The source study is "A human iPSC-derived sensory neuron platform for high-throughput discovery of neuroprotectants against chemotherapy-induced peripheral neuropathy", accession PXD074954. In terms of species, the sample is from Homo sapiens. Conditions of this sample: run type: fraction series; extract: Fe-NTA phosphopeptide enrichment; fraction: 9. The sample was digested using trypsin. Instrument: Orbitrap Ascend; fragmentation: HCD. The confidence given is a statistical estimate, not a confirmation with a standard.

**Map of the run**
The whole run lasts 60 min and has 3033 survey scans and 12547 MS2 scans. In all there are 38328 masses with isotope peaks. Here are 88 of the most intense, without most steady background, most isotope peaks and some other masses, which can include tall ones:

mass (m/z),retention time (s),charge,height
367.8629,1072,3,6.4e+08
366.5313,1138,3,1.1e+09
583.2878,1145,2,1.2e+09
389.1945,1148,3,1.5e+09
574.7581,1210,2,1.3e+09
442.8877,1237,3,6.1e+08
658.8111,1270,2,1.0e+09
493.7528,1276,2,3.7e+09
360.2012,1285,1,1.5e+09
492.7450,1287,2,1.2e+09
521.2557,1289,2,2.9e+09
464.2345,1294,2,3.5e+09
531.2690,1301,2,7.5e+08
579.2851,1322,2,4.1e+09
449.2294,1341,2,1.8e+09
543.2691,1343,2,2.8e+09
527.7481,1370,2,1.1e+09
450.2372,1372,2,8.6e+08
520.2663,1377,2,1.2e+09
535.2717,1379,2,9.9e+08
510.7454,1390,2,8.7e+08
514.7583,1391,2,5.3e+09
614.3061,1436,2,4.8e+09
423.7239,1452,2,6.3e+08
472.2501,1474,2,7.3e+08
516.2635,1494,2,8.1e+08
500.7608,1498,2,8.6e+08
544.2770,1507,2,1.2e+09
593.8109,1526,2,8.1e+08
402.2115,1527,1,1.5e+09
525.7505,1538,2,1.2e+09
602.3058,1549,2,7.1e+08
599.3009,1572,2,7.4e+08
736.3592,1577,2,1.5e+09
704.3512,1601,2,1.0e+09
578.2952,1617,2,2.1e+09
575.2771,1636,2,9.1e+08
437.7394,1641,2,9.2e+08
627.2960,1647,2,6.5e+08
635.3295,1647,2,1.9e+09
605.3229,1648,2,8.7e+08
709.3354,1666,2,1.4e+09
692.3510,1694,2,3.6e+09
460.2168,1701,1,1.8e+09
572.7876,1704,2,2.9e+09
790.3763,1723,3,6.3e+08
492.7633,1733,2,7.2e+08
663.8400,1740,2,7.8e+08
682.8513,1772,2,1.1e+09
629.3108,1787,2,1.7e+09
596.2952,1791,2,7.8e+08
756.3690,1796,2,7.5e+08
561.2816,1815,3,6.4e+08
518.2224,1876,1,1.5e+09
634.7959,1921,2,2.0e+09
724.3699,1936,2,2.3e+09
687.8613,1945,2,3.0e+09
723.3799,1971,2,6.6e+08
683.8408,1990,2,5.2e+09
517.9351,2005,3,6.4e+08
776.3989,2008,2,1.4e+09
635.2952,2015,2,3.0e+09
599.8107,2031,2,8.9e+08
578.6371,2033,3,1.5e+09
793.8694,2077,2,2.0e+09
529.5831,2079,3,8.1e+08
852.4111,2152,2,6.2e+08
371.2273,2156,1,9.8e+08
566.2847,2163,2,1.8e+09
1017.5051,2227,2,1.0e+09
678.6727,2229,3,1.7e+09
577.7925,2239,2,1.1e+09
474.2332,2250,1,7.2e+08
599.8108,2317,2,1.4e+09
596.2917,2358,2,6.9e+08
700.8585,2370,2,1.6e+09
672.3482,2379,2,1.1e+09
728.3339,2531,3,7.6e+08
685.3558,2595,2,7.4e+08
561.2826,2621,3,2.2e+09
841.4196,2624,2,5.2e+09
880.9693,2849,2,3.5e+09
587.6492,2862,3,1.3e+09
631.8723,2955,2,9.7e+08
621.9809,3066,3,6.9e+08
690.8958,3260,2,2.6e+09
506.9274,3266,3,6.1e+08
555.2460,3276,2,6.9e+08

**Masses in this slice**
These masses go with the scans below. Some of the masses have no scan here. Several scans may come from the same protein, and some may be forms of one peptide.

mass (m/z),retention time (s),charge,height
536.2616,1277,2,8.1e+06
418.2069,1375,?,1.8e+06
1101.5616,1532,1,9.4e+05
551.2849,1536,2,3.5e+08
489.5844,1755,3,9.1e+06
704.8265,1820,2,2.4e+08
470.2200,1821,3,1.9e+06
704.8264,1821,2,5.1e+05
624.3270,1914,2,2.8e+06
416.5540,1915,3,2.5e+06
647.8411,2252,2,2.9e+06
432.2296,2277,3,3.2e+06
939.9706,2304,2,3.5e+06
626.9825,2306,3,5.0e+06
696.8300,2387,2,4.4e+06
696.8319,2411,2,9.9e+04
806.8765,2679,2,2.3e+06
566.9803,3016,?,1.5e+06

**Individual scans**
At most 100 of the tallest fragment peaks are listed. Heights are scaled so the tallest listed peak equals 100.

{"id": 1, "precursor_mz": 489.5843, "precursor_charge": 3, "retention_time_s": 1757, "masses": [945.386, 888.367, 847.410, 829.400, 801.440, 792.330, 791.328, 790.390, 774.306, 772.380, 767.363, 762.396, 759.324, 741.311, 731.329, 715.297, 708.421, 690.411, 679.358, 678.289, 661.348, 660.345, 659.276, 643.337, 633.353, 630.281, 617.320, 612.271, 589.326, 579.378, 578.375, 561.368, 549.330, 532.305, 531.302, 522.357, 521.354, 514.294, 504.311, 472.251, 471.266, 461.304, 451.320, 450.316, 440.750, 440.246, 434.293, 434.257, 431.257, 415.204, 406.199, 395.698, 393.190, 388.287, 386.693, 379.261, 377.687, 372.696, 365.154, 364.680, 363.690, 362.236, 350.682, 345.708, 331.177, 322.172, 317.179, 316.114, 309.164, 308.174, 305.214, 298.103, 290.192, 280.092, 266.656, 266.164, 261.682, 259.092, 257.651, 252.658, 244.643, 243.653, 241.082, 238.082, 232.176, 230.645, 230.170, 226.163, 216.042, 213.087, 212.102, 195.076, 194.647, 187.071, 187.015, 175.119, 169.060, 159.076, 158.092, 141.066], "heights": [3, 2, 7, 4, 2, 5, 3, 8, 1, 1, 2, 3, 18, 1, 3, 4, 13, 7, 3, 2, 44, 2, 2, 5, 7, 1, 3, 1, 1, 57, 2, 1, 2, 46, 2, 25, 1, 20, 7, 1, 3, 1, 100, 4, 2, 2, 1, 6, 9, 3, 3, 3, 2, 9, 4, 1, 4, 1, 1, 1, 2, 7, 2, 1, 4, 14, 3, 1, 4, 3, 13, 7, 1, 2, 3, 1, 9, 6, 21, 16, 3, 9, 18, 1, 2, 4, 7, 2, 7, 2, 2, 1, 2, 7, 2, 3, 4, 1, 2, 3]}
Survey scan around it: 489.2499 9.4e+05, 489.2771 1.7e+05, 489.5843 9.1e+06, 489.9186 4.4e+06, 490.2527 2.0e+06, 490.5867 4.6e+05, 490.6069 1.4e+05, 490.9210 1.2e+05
Likeliest peptide: [TMTpro]-GS[Phospho]TEEGAK[TMTpro] - firm, 98%
Fragment annotation:
451.320 y1
579.378 y3
532.305 b3-H3PO4
661.348 b4-H3PO4
522.357 y2
241.082 internal-EE-H2O
759.324 b4
708.421 y4
305.214 intact tag
261.682 y2++
431.257 b2-H3PO4
790.390 b5-H3PO4
690.411 y4-H2O
362.236 b1
187.071 internal-EG
847.410 b6-H3PO4
298.103 internal-EEG-H2O
259.092 internal-EE
169.060 internal-EG-H2O
731.329 a4
945.386 b6
226.163 y1++
888.367 b5
316.114 internal-EEG
561.368 y3-H2O
630.281 b3
345.708 y4-H2O++
741.311 b4-H2O
434.293 y1-NH3
612.271 b3-H2O
290.192 y3++
159.076 internal-EG-CO

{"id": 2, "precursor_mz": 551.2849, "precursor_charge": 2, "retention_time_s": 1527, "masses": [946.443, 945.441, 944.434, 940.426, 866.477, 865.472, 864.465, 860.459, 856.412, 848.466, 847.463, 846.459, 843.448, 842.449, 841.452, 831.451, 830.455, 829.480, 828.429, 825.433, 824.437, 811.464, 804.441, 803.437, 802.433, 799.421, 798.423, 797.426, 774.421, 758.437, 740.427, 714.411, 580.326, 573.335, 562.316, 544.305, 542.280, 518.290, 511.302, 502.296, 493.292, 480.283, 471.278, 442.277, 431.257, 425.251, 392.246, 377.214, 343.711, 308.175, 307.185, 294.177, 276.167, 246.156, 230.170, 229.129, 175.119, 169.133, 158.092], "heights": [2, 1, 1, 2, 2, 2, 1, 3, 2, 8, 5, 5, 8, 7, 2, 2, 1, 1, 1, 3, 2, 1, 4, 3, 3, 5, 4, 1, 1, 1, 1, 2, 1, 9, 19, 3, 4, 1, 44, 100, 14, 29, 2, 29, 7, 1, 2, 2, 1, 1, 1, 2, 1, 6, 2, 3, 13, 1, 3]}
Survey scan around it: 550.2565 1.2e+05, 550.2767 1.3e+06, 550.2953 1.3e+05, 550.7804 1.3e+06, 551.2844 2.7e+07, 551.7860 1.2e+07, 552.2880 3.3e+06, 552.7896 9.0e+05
Likeliest peptide: [TMTpro]-STS[Phospho]PVAR - firm, 99%
Fragment annotation:
502.296 p-H3PO4++
511.302 y5-H3PO4
442.277 y4
562.316 b3-H3PO4
493.292 b2
175.119 y1
246.156 y2
542.280 p-H2O++
229.129 y2-NH3
158.092 y1-NH3
392.246 b1
856.412 b5
829.480 b6-H3PO4
425.251 y4-NH3
758.437 b5-H3PO4

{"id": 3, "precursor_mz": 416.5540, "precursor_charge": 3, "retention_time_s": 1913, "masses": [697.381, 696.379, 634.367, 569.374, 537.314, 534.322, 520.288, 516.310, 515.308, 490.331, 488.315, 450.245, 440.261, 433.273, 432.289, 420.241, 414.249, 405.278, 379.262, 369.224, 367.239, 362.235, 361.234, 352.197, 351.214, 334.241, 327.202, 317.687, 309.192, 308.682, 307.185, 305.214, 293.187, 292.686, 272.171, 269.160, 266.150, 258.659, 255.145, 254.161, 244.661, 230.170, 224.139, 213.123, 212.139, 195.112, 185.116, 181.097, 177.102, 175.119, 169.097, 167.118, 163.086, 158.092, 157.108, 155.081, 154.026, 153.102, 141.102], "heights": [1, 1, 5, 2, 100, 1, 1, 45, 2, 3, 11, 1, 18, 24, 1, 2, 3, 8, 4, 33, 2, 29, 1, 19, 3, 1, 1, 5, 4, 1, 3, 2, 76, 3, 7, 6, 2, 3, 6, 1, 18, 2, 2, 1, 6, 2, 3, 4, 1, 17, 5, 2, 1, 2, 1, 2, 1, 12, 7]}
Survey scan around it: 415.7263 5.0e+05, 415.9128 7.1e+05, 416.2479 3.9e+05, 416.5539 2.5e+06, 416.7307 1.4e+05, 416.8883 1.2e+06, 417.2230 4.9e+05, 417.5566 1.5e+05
Likeliest peptide: [TMTpro]-GAT[Phospho]PPAPPR - firm, 99%
Fragment annotation:
537.314 y5
516.310 b3-H3PO4
369.224 y3
362.235 b1
433.273 b2
352.197 y3-NH3
440.261 y4
175.119 y1
405.278 a2
141.102 internal-PA-CO
272.171 y2
269.160 y5++
255.145 y2-NH3
317.687 y6++
634.367 y6
169.097 internal-PA
351.214 y3-H2O
185.116 y3++
305.214 intact tag
266.150 internal-PPA
195.112 internal-PP
158.092 y1-NH3
167.118 internal-PP-CO
520.288 y5-NH3
334.241 a1
254.161 y2-H2O
157.108 y1-H2O

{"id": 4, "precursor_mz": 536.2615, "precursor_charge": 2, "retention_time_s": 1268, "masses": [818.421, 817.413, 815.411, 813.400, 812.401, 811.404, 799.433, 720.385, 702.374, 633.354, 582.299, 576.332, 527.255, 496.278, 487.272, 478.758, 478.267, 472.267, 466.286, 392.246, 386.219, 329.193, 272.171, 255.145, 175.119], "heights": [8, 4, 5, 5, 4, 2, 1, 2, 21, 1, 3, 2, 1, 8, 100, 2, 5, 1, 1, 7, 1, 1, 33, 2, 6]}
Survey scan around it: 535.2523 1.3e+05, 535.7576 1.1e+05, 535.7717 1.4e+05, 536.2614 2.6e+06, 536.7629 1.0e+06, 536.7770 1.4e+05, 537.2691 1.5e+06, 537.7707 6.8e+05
Likeliest peptide: [TMTpro]-SPSGS[Phospho]PR - firm, 99%
Fragment annotation:
487.272 p-H3PO4++
272.171 y2
702.374 b5-H3PO4
392.246 b1
175.119 y1
582.299 y6-H3PO4
255.145 y2-NH3
576.332 b3
527.255 p-H2O++
799.433 b6-H3PO4
633.354 b4

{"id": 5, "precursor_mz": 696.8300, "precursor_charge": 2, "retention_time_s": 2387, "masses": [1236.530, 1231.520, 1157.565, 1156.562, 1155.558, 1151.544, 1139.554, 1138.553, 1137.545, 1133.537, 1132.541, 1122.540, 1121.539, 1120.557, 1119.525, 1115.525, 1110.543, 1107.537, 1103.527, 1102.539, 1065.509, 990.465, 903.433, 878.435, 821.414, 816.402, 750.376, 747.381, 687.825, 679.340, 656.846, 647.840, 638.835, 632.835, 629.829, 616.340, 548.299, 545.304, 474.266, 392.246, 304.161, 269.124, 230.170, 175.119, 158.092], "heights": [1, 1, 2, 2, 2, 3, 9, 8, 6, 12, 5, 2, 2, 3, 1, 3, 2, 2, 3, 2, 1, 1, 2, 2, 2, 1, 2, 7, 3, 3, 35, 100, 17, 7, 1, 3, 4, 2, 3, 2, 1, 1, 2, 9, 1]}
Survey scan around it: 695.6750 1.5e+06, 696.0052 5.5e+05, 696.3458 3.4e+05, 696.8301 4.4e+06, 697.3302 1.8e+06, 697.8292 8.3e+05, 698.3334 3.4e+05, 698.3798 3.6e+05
Likeliest peptide: [TMTpro]-SSS[Phospho]MAAGLER - fair, 75%; else [TMTpro]-SS[Phospho]SMAAGLER - speculative, 20%
Fragment annotation, taking the likeliest candidate:
647.840 p-H3PO4++
175.119 y1
747.381 y7
548.299 b3-H3PO4
687.825 p-H2O++
1120.557 b9-H3PO4
679.340 b4-H3PO4
616.340 y6
474.266 y4
545.304 y5
878.435 b7-H3PO4
392.246 b1
750.376 b5-H3PO4
903.433 y9-H3PO4
821.414 b6-H3PO4
158.092 y1-NH3
304.161 y2
816.402 y8-H3PO4

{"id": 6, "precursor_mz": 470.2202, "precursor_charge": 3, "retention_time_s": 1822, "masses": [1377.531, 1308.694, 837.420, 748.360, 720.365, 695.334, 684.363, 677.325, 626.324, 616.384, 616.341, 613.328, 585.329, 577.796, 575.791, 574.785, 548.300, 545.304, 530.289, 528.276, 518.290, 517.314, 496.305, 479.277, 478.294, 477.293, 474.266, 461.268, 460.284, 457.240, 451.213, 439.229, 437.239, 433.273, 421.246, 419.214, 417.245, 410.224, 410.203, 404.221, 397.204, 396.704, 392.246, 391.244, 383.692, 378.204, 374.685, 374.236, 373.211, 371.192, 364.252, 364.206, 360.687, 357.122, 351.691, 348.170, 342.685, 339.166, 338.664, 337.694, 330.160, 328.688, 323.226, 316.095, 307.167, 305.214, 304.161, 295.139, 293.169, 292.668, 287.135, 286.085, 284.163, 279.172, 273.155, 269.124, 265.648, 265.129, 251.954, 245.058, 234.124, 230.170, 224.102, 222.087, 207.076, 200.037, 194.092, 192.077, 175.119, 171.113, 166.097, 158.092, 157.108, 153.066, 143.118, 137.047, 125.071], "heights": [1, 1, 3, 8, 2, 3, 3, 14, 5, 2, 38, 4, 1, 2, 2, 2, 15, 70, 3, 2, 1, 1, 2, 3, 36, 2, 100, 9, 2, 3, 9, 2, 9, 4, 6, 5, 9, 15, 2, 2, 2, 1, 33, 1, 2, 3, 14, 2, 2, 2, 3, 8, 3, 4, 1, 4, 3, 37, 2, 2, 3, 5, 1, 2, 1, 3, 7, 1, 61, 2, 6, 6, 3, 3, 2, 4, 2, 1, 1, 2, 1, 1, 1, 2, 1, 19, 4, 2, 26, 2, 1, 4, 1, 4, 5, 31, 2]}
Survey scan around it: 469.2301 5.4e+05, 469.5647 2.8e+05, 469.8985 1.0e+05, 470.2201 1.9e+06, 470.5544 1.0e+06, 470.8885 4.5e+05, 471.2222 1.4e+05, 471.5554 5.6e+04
Likeliest peptide: [TMTpro]-SSS[Phospho]M[Oxidation]AAGLER - good, 90%; else [TMTpro]-SS[Phospho]SM[Oxidation]AAGLER - speculative, 5%
Fragment annotation, taking the likeliest candidate:
474.266 y4
545.304 y5
616.341 y6
392.246 b1
175.119 y1
548.300 b3-H3PO4
461.268 b2-H2O
417.245 y3
304.161 y2
287.135 y2-NH3
143.118 internal-GL-CO
158.092 y1-NH3
364.252 a1
695.334 b4-H3PO4
457.240 y4-NH3
479.277 b2
305.214 intact tag
528.276 y5-NH3
273.155 y5++
171.113 internal-GL
371.192 internal-AGLE
157.108 y1-H2O

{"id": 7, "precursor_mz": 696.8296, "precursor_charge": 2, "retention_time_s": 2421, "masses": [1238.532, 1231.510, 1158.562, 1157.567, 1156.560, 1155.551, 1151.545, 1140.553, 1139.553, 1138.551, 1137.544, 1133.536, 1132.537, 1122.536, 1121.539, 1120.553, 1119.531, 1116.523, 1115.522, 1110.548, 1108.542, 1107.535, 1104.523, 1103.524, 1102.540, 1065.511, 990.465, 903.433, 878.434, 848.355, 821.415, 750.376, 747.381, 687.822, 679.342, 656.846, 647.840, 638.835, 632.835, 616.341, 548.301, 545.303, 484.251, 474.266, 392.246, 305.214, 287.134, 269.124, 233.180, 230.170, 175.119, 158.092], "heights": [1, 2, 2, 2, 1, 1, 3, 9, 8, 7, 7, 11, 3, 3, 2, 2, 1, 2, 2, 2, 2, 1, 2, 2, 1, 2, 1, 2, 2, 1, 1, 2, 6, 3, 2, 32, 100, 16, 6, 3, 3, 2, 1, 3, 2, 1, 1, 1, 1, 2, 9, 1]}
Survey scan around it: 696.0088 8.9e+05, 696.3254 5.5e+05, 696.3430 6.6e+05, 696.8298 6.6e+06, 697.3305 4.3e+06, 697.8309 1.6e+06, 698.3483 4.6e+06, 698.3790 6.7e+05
Against scan 6, the neutral mass is about 15.99 Da lighter. Recurring here: that scan's b1, y1, y4, y5 and y6.
Likeliest peptide: [TMTpro]-SSS[Phospho]MAAGLER - tentative, 60%; else [TMTpro]-SS[Phospho]SMAAGLER - speculative, 35%
Fragment annotation, taking the likeliest candidate:
647.840 p-H3PO4++
175.119 y1
747.381 y7
548.301 b3-H3PO4
474.266 y4
616.341 y6
687.822 p-H2O++
545.303 y5
1120.553 b9-H3PO4
878.434 b7-H3PO4
750.376 b5-H3PO4
392.246 b1
679.342 b4-H3PO4
903.433 y9-H3PO4
821.415 b6-H3PO4
287.134 y2-NH3
158.092 y1-NH3
305.214 intact tag
848.355 b5

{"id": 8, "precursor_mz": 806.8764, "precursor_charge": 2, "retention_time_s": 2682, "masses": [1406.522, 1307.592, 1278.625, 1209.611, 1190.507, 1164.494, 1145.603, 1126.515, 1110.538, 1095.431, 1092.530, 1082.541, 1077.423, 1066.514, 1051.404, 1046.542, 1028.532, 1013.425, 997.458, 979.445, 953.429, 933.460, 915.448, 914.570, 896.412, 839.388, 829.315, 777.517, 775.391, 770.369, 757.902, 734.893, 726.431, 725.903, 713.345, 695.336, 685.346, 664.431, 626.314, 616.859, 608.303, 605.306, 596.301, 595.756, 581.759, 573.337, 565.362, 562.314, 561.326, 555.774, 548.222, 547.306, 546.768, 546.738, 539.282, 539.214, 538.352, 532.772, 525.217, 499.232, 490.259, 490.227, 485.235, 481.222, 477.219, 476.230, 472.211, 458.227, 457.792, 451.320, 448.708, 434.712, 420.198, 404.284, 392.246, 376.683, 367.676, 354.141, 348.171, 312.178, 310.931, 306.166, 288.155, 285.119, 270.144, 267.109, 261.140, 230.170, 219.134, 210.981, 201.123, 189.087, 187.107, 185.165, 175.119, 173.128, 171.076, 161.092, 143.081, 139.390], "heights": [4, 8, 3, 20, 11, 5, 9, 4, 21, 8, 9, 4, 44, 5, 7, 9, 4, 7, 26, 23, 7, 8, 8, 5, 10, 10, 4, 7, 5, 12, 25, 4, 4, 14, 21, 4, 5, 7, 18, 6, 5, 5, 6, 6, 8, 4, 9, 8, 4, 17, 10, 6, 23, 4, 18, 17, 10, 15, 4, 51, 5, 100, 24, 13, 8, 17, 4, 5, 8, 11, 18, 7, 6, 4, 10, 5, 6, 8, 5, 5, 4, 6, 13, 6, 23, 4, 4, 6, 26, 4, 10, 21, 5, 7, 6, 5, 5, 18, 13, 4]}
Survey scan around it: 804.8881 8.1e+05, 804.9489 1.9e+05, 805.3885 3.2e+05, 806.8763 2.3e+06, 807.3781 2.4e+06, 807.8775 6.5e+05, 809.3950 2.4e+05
Likeliest peptide: [TMTpro]-SM[Oxidation]SSGS[Phospho]GTLVSTV - firm, 98%
Fragment annotation:
1077.423 b8-H2O
219.134 y2
997.458 b8-H3PO4
1110.538 b9-H3PO4
713.345 b4
1209.611 b10-H3PO4
626.314 b3
539.282 b2
288.155 y3-H2O
770.369 b5
1190.507 b9-H2O
201.123 y2-H2O
392.246 b1
839.388 b6-H3PO4
896.412 b7-H3PO4
1095.431 b8
562.314 b3-CH4SO
1307.592 b10
306.166 y3
608.303 b3-H2O
695.336 b4-H2O

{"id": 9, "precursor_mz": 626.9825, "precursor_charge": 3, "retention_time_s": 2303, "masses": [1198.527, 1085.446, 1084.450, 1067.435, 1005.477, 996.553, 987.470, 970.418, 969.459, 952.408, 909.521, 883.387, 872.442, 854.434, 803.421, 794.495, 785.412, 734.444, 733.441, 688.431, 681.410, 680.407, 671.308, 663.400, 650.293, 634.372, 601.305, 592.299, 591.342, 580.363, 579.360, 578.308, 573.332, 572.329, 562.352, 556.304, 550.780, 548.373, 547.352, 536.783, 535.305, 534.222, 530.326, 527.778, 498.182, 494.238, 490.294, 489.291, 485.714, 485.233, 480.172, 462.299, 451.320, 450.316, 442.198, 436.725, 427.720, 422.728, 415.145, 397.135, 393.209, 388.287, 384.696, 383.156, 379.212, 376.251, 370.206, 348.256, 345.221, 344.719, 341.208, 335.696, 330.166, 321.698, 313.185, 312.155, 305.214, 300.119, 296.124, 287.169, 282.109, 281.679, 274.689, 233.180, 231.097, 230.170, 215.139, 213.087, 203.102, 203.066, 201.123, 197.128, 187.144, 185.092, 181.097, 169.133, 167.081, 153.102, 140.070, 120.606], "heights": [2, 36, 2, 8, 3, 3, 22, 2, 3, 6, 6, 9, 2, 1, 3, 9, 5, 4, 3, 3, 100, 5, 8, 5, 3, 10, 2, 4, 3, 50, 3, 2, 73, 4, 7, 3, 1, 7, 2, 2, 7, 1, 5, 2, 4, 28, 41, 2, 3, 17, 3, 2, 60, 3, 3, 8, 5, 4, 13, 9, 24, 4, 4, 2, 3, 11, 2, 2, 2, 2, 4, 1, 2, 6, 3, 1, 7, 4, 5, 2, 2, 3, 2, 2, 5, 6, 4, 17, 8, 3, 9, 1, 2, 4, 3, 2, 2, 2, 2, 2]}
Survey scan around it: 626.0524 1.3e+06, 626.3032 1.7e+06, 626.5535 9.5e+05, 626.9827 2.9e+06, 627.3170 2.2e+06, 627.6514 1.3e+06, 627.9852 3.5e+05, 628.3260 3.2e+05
Likeliest peptide: [TMTpro]-ANT[Phospho]PDSDITEK[TMTpro] - firm, 99%
Fragment annotation:
681.410 y3
573.332 b3-H3PO4
451.320 y1
580.363 y2
490.294 b2
1085.446 b7
987.470 b7-H3PO4
213.087 internal-PD
415.145 internal-PDSD
376.251 b1
883.387 b5
794.495 y4
671.308 b3
1067.435 b7-H2O
203.102 internal-TE-CO
562.352 y2-H2O
305.214 intact tag
909.521 y5
952.408 b6-H2O
231.097 internal-TE
785.412 b5-H3PO4
663.400 y3-H2O
215.139 internal-IT
185.092 internal-PD-CO
300.119 internal-PDS
341.208 y3++
996.553 y6
281.679 y2-H2O++
203.066 internal-DS
1198.527 b8
872.442 b6-H3PO4
462.299 a2
187.144 internal-IT-CO
282.109 internal-PDS-H2O
348.256 a1
970.418 b6
330.166 internal-DIT
312.155 internal-DIT-H2O
197.128 internal-IT-H2O

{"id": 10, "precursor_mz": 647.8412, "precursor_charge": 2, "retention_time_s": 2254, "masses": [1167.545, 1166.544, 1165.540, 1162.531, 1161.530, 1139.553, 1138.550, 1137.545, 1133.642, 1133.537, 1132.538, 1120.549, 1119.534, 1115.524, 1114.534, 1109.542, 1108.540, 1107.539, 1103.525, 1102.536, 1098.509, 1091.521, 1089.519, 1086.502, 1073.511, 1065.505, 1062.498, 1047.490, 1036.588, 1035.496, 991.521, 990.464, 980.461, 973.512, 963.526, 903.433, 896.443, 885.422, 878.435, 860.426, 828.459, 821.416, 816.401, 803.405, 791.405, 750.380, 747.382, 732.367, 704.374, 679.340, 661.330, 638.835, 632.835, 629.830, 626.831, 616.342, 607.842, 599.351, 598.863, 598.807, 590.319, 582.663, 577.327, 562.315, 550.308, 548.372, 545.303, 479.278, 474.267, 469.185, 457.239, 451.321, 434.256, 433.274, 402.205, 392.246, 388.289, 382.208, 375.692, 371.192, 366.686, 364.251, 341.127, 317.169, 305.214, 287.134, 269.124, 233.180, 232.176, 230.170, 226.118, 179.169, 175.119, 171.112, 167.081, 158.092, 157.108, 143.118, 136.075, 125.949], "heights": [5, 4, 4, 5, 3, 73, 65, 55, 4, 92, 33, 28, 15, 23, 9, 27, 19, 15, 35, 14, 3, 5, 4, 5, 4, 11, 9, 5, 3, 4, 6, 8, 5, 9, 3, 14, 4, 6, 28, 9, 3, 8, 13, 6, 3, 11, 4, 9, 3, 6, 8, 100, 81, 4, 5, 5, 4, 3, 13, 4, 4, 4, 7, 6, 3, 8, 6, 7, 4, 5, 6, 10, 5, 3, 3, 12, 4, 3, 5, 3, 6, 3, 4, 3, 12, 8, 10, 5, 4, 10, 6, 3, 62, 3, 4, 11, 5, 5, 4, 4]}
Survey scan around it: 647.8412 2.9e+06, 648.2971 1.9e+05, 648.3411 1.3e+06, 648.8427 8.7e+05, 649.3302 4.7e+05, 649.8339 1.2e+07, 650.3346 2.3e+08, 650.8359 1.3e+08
Compared with scan 6, this peptide measures about 113.97 Da lighter. Shared peaks include scan 6's b1, b2, y1, y4, y5 and y6.
Likeliest peptide: [TMTpro]-SSS[Dehydrated]MAAGLER - good, 90%
Fragment annotation:
638.835 p-H2O++
175.119 y1
878.435 b7
903.433 y9
816.401 y8
392.246 b1
305.214 intact tag
750.380 b5
158.092 y1-NH3
973.512 b8-H2O
732.367 b5-H2O
860.426 b7-H2O
821.416 b6
287.134 y2-NH3
661.330 b4-H2O
479.278 b2
803.405 b6-H2O
545.303 y5
457.239 y4-NH3
885.422 y9-H2O
679.340 b4
991.521 b8
157.108 y1-H2O
616.342 y6
474.267 y4
747.382 y7
371.192 internal-AGLE
364.251 a1
963.526 a8

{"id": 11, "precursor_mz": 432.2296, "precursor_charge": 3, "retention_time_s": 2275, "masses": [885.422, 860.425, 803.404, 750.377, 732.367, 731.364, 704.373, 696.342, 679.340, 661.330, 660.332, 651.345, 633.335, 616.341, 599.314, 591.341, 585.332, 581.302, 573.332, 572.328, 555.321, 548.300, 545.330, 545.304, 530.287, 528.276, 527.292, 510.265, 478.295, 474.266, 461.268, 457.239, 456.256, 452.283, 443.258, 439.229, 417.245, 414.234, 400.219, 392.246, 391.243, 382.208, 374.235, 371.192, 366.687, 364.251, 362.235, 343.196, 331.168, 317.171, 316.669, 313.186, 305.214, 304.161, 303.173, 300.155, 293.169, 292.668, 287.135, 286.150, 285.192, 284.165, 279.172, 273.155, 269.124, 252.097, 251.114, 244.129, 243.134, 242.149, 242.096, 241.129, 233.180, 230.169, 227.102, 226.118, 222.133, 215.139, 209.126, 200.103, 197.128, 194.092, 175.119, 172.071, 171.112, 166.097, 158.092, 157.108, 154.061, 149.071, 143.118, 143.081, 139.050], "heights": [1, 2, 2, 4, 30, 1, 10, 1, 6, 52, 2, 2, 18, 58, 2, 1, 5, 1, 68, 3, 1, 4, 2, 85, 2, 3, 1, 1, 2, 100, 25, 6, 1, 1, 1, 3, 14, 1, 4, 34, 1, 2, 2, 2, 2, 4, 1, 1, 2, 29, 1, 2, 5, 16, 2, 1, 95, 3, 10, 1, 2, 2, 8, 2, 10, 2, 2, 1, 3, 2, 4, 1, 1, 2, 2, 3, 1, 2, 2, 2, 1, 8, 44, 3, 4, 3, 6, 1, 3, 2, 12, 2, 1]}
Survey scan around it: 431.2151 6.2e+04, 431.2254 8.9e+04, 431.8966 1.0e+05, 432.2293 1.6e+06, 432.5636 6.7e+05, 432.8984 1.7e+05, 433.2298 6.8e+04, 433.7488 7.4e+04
Same neutral mass as scan 10, in a different charge state and at about the same time. A modification may sit on another residue here, which would move the fragments between the two sites. The peaks in common include scan 10's b1, b4, b5, y1, y4, y5 and y6.
Likeliest peptide: [TMTpro]-SS[Dehydrated]SMAAGLER - good, 85%; else [TMTpro]-SSS[Dehydrated]MAAGLER - speculative, 5%
Fragment annotation, taking the likeliest candidate:
474.266 y4
545.304 y5
616.341 y6
661.330 b4-H2O
175.119 y1
392.246 b1
732.367 b5-H2O
461.268 b2
304.161 y2
417.245 y3
143.118 internal-GL-CO
287.135 y2-NH3
457.239 y4-NH3
679.340 b4
158.092 y1-NH3
305.214 intact tag
364.251 a1
548.300 b3
750.377 b5
171.112 internal-GL
400.219 y3-NH3
528.276 y5-NH3
243.134 internal-LE
242.149 internal-AGL
651.345 a4
200.103 internal-AAG
860.425 b7-H2O
143.081 internal-AA
215.139 internal-LE-CO
273.155 y5++
599.314 y6-NH3
209.126 y3++
530.287 b3-H2O
803.404 b6-H2O
371.192 internal-AGLE
313.186 internal-AAGL
456.256 y4-H2O
300.155 internal-GLE
157.108 y1-H2O
443.258 b2-H2O
527.292 y5-H2O
286.150 y2-H2O
885.422 y9-H2O

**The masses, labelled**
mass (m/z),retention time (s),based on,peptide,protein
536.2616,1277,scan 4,[TMTpro]-SPSGS[Phospho]PR,SRSF7
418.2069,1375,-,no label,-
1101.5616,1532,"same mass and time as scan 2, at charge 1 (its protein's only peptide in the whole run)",[TMTpro]-STS[Phospho]PVAR,RNF6 (rests on one peptide)
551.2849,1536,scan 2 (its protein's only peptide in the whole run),[TMTpro]-STS[Phospho]PVAR,RNF6 (rests on one peptide)
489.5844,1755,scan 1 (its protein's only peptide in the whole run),[TMTpro]-GS[Phospho]TEEGAK[TMTpro],ANTXR1 (rests on one peptide)
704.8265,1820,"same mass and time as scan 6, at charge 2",[TMTpro]-SSS[Phospho]M[Oxidation]AAGLER (site uncertain),BAIAP2 (or a close relative)
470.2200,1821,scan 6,[TMTpro]-SSS[Phospho]M[Oxidation]AAGLER (site uncertain),BAIAP2 (or a close relative)
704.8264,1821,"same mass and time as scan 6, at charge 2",[TMTpro]-SSS[Phospho]M[Oxidation]AAGLER (site uncertain),BAIAP2 (or a close relative)
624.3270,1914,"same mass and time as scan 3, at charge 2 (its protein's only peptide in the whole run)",[TMTpro]-GAT[Phospho]PPAPPR,SAMD1 (rests on one peptide)
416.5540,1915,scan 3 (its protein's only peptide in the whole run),[TMTpro]-GAT[Phospho]PPAPPR,SAMD1 (rests on one peptide)
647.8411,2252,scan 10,[TMTpro]-SSS[Dehydrated]MAAGLER,BAIAP2 (or a close relative)
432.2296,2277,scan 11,[TMTpro]-SS[Dehydrated]SMAAGLER (site uncertain),BAIAP2 (or a close relative)
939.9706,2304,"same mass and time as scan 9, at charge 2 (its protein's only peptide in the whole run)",[TMTpro]-ANT[Phospho]PDSDITEK[TMTpro],SMARCAD1 (rests on one peptide)
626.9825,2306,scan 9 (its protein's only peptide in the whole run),[TMTpro]-ANT[Phospho]PDSDITEK[TMTpro],SMARCAD1 (rests on one peptide)
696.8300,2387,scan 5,[TMTpro]-SSS[Phospho]MAAGLER (site uncertain),BAIAP2 (or a close relative)
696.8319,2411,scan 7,[TMTpro]-SSS[Phospho]MAAGLER (site uncertain),BAIAP2 (or a close relative)
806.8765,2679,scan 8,[TMTpro]-SM[Oxidation]SSGS[Phospho]GTLVSTV,BAIAP2 (or a close relative)
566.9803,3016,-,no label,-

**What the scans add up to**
- Scans 5, 6, 7, 8, 10 and 11: 2 peptides of Isoform 4 of BAR/IMD domain-containing adapter protein 2 (BAIAP2, Q9UQB8-4). These scans cover residues 364-373 and 509-521 of its 521 residues. Each could also come from a close relative.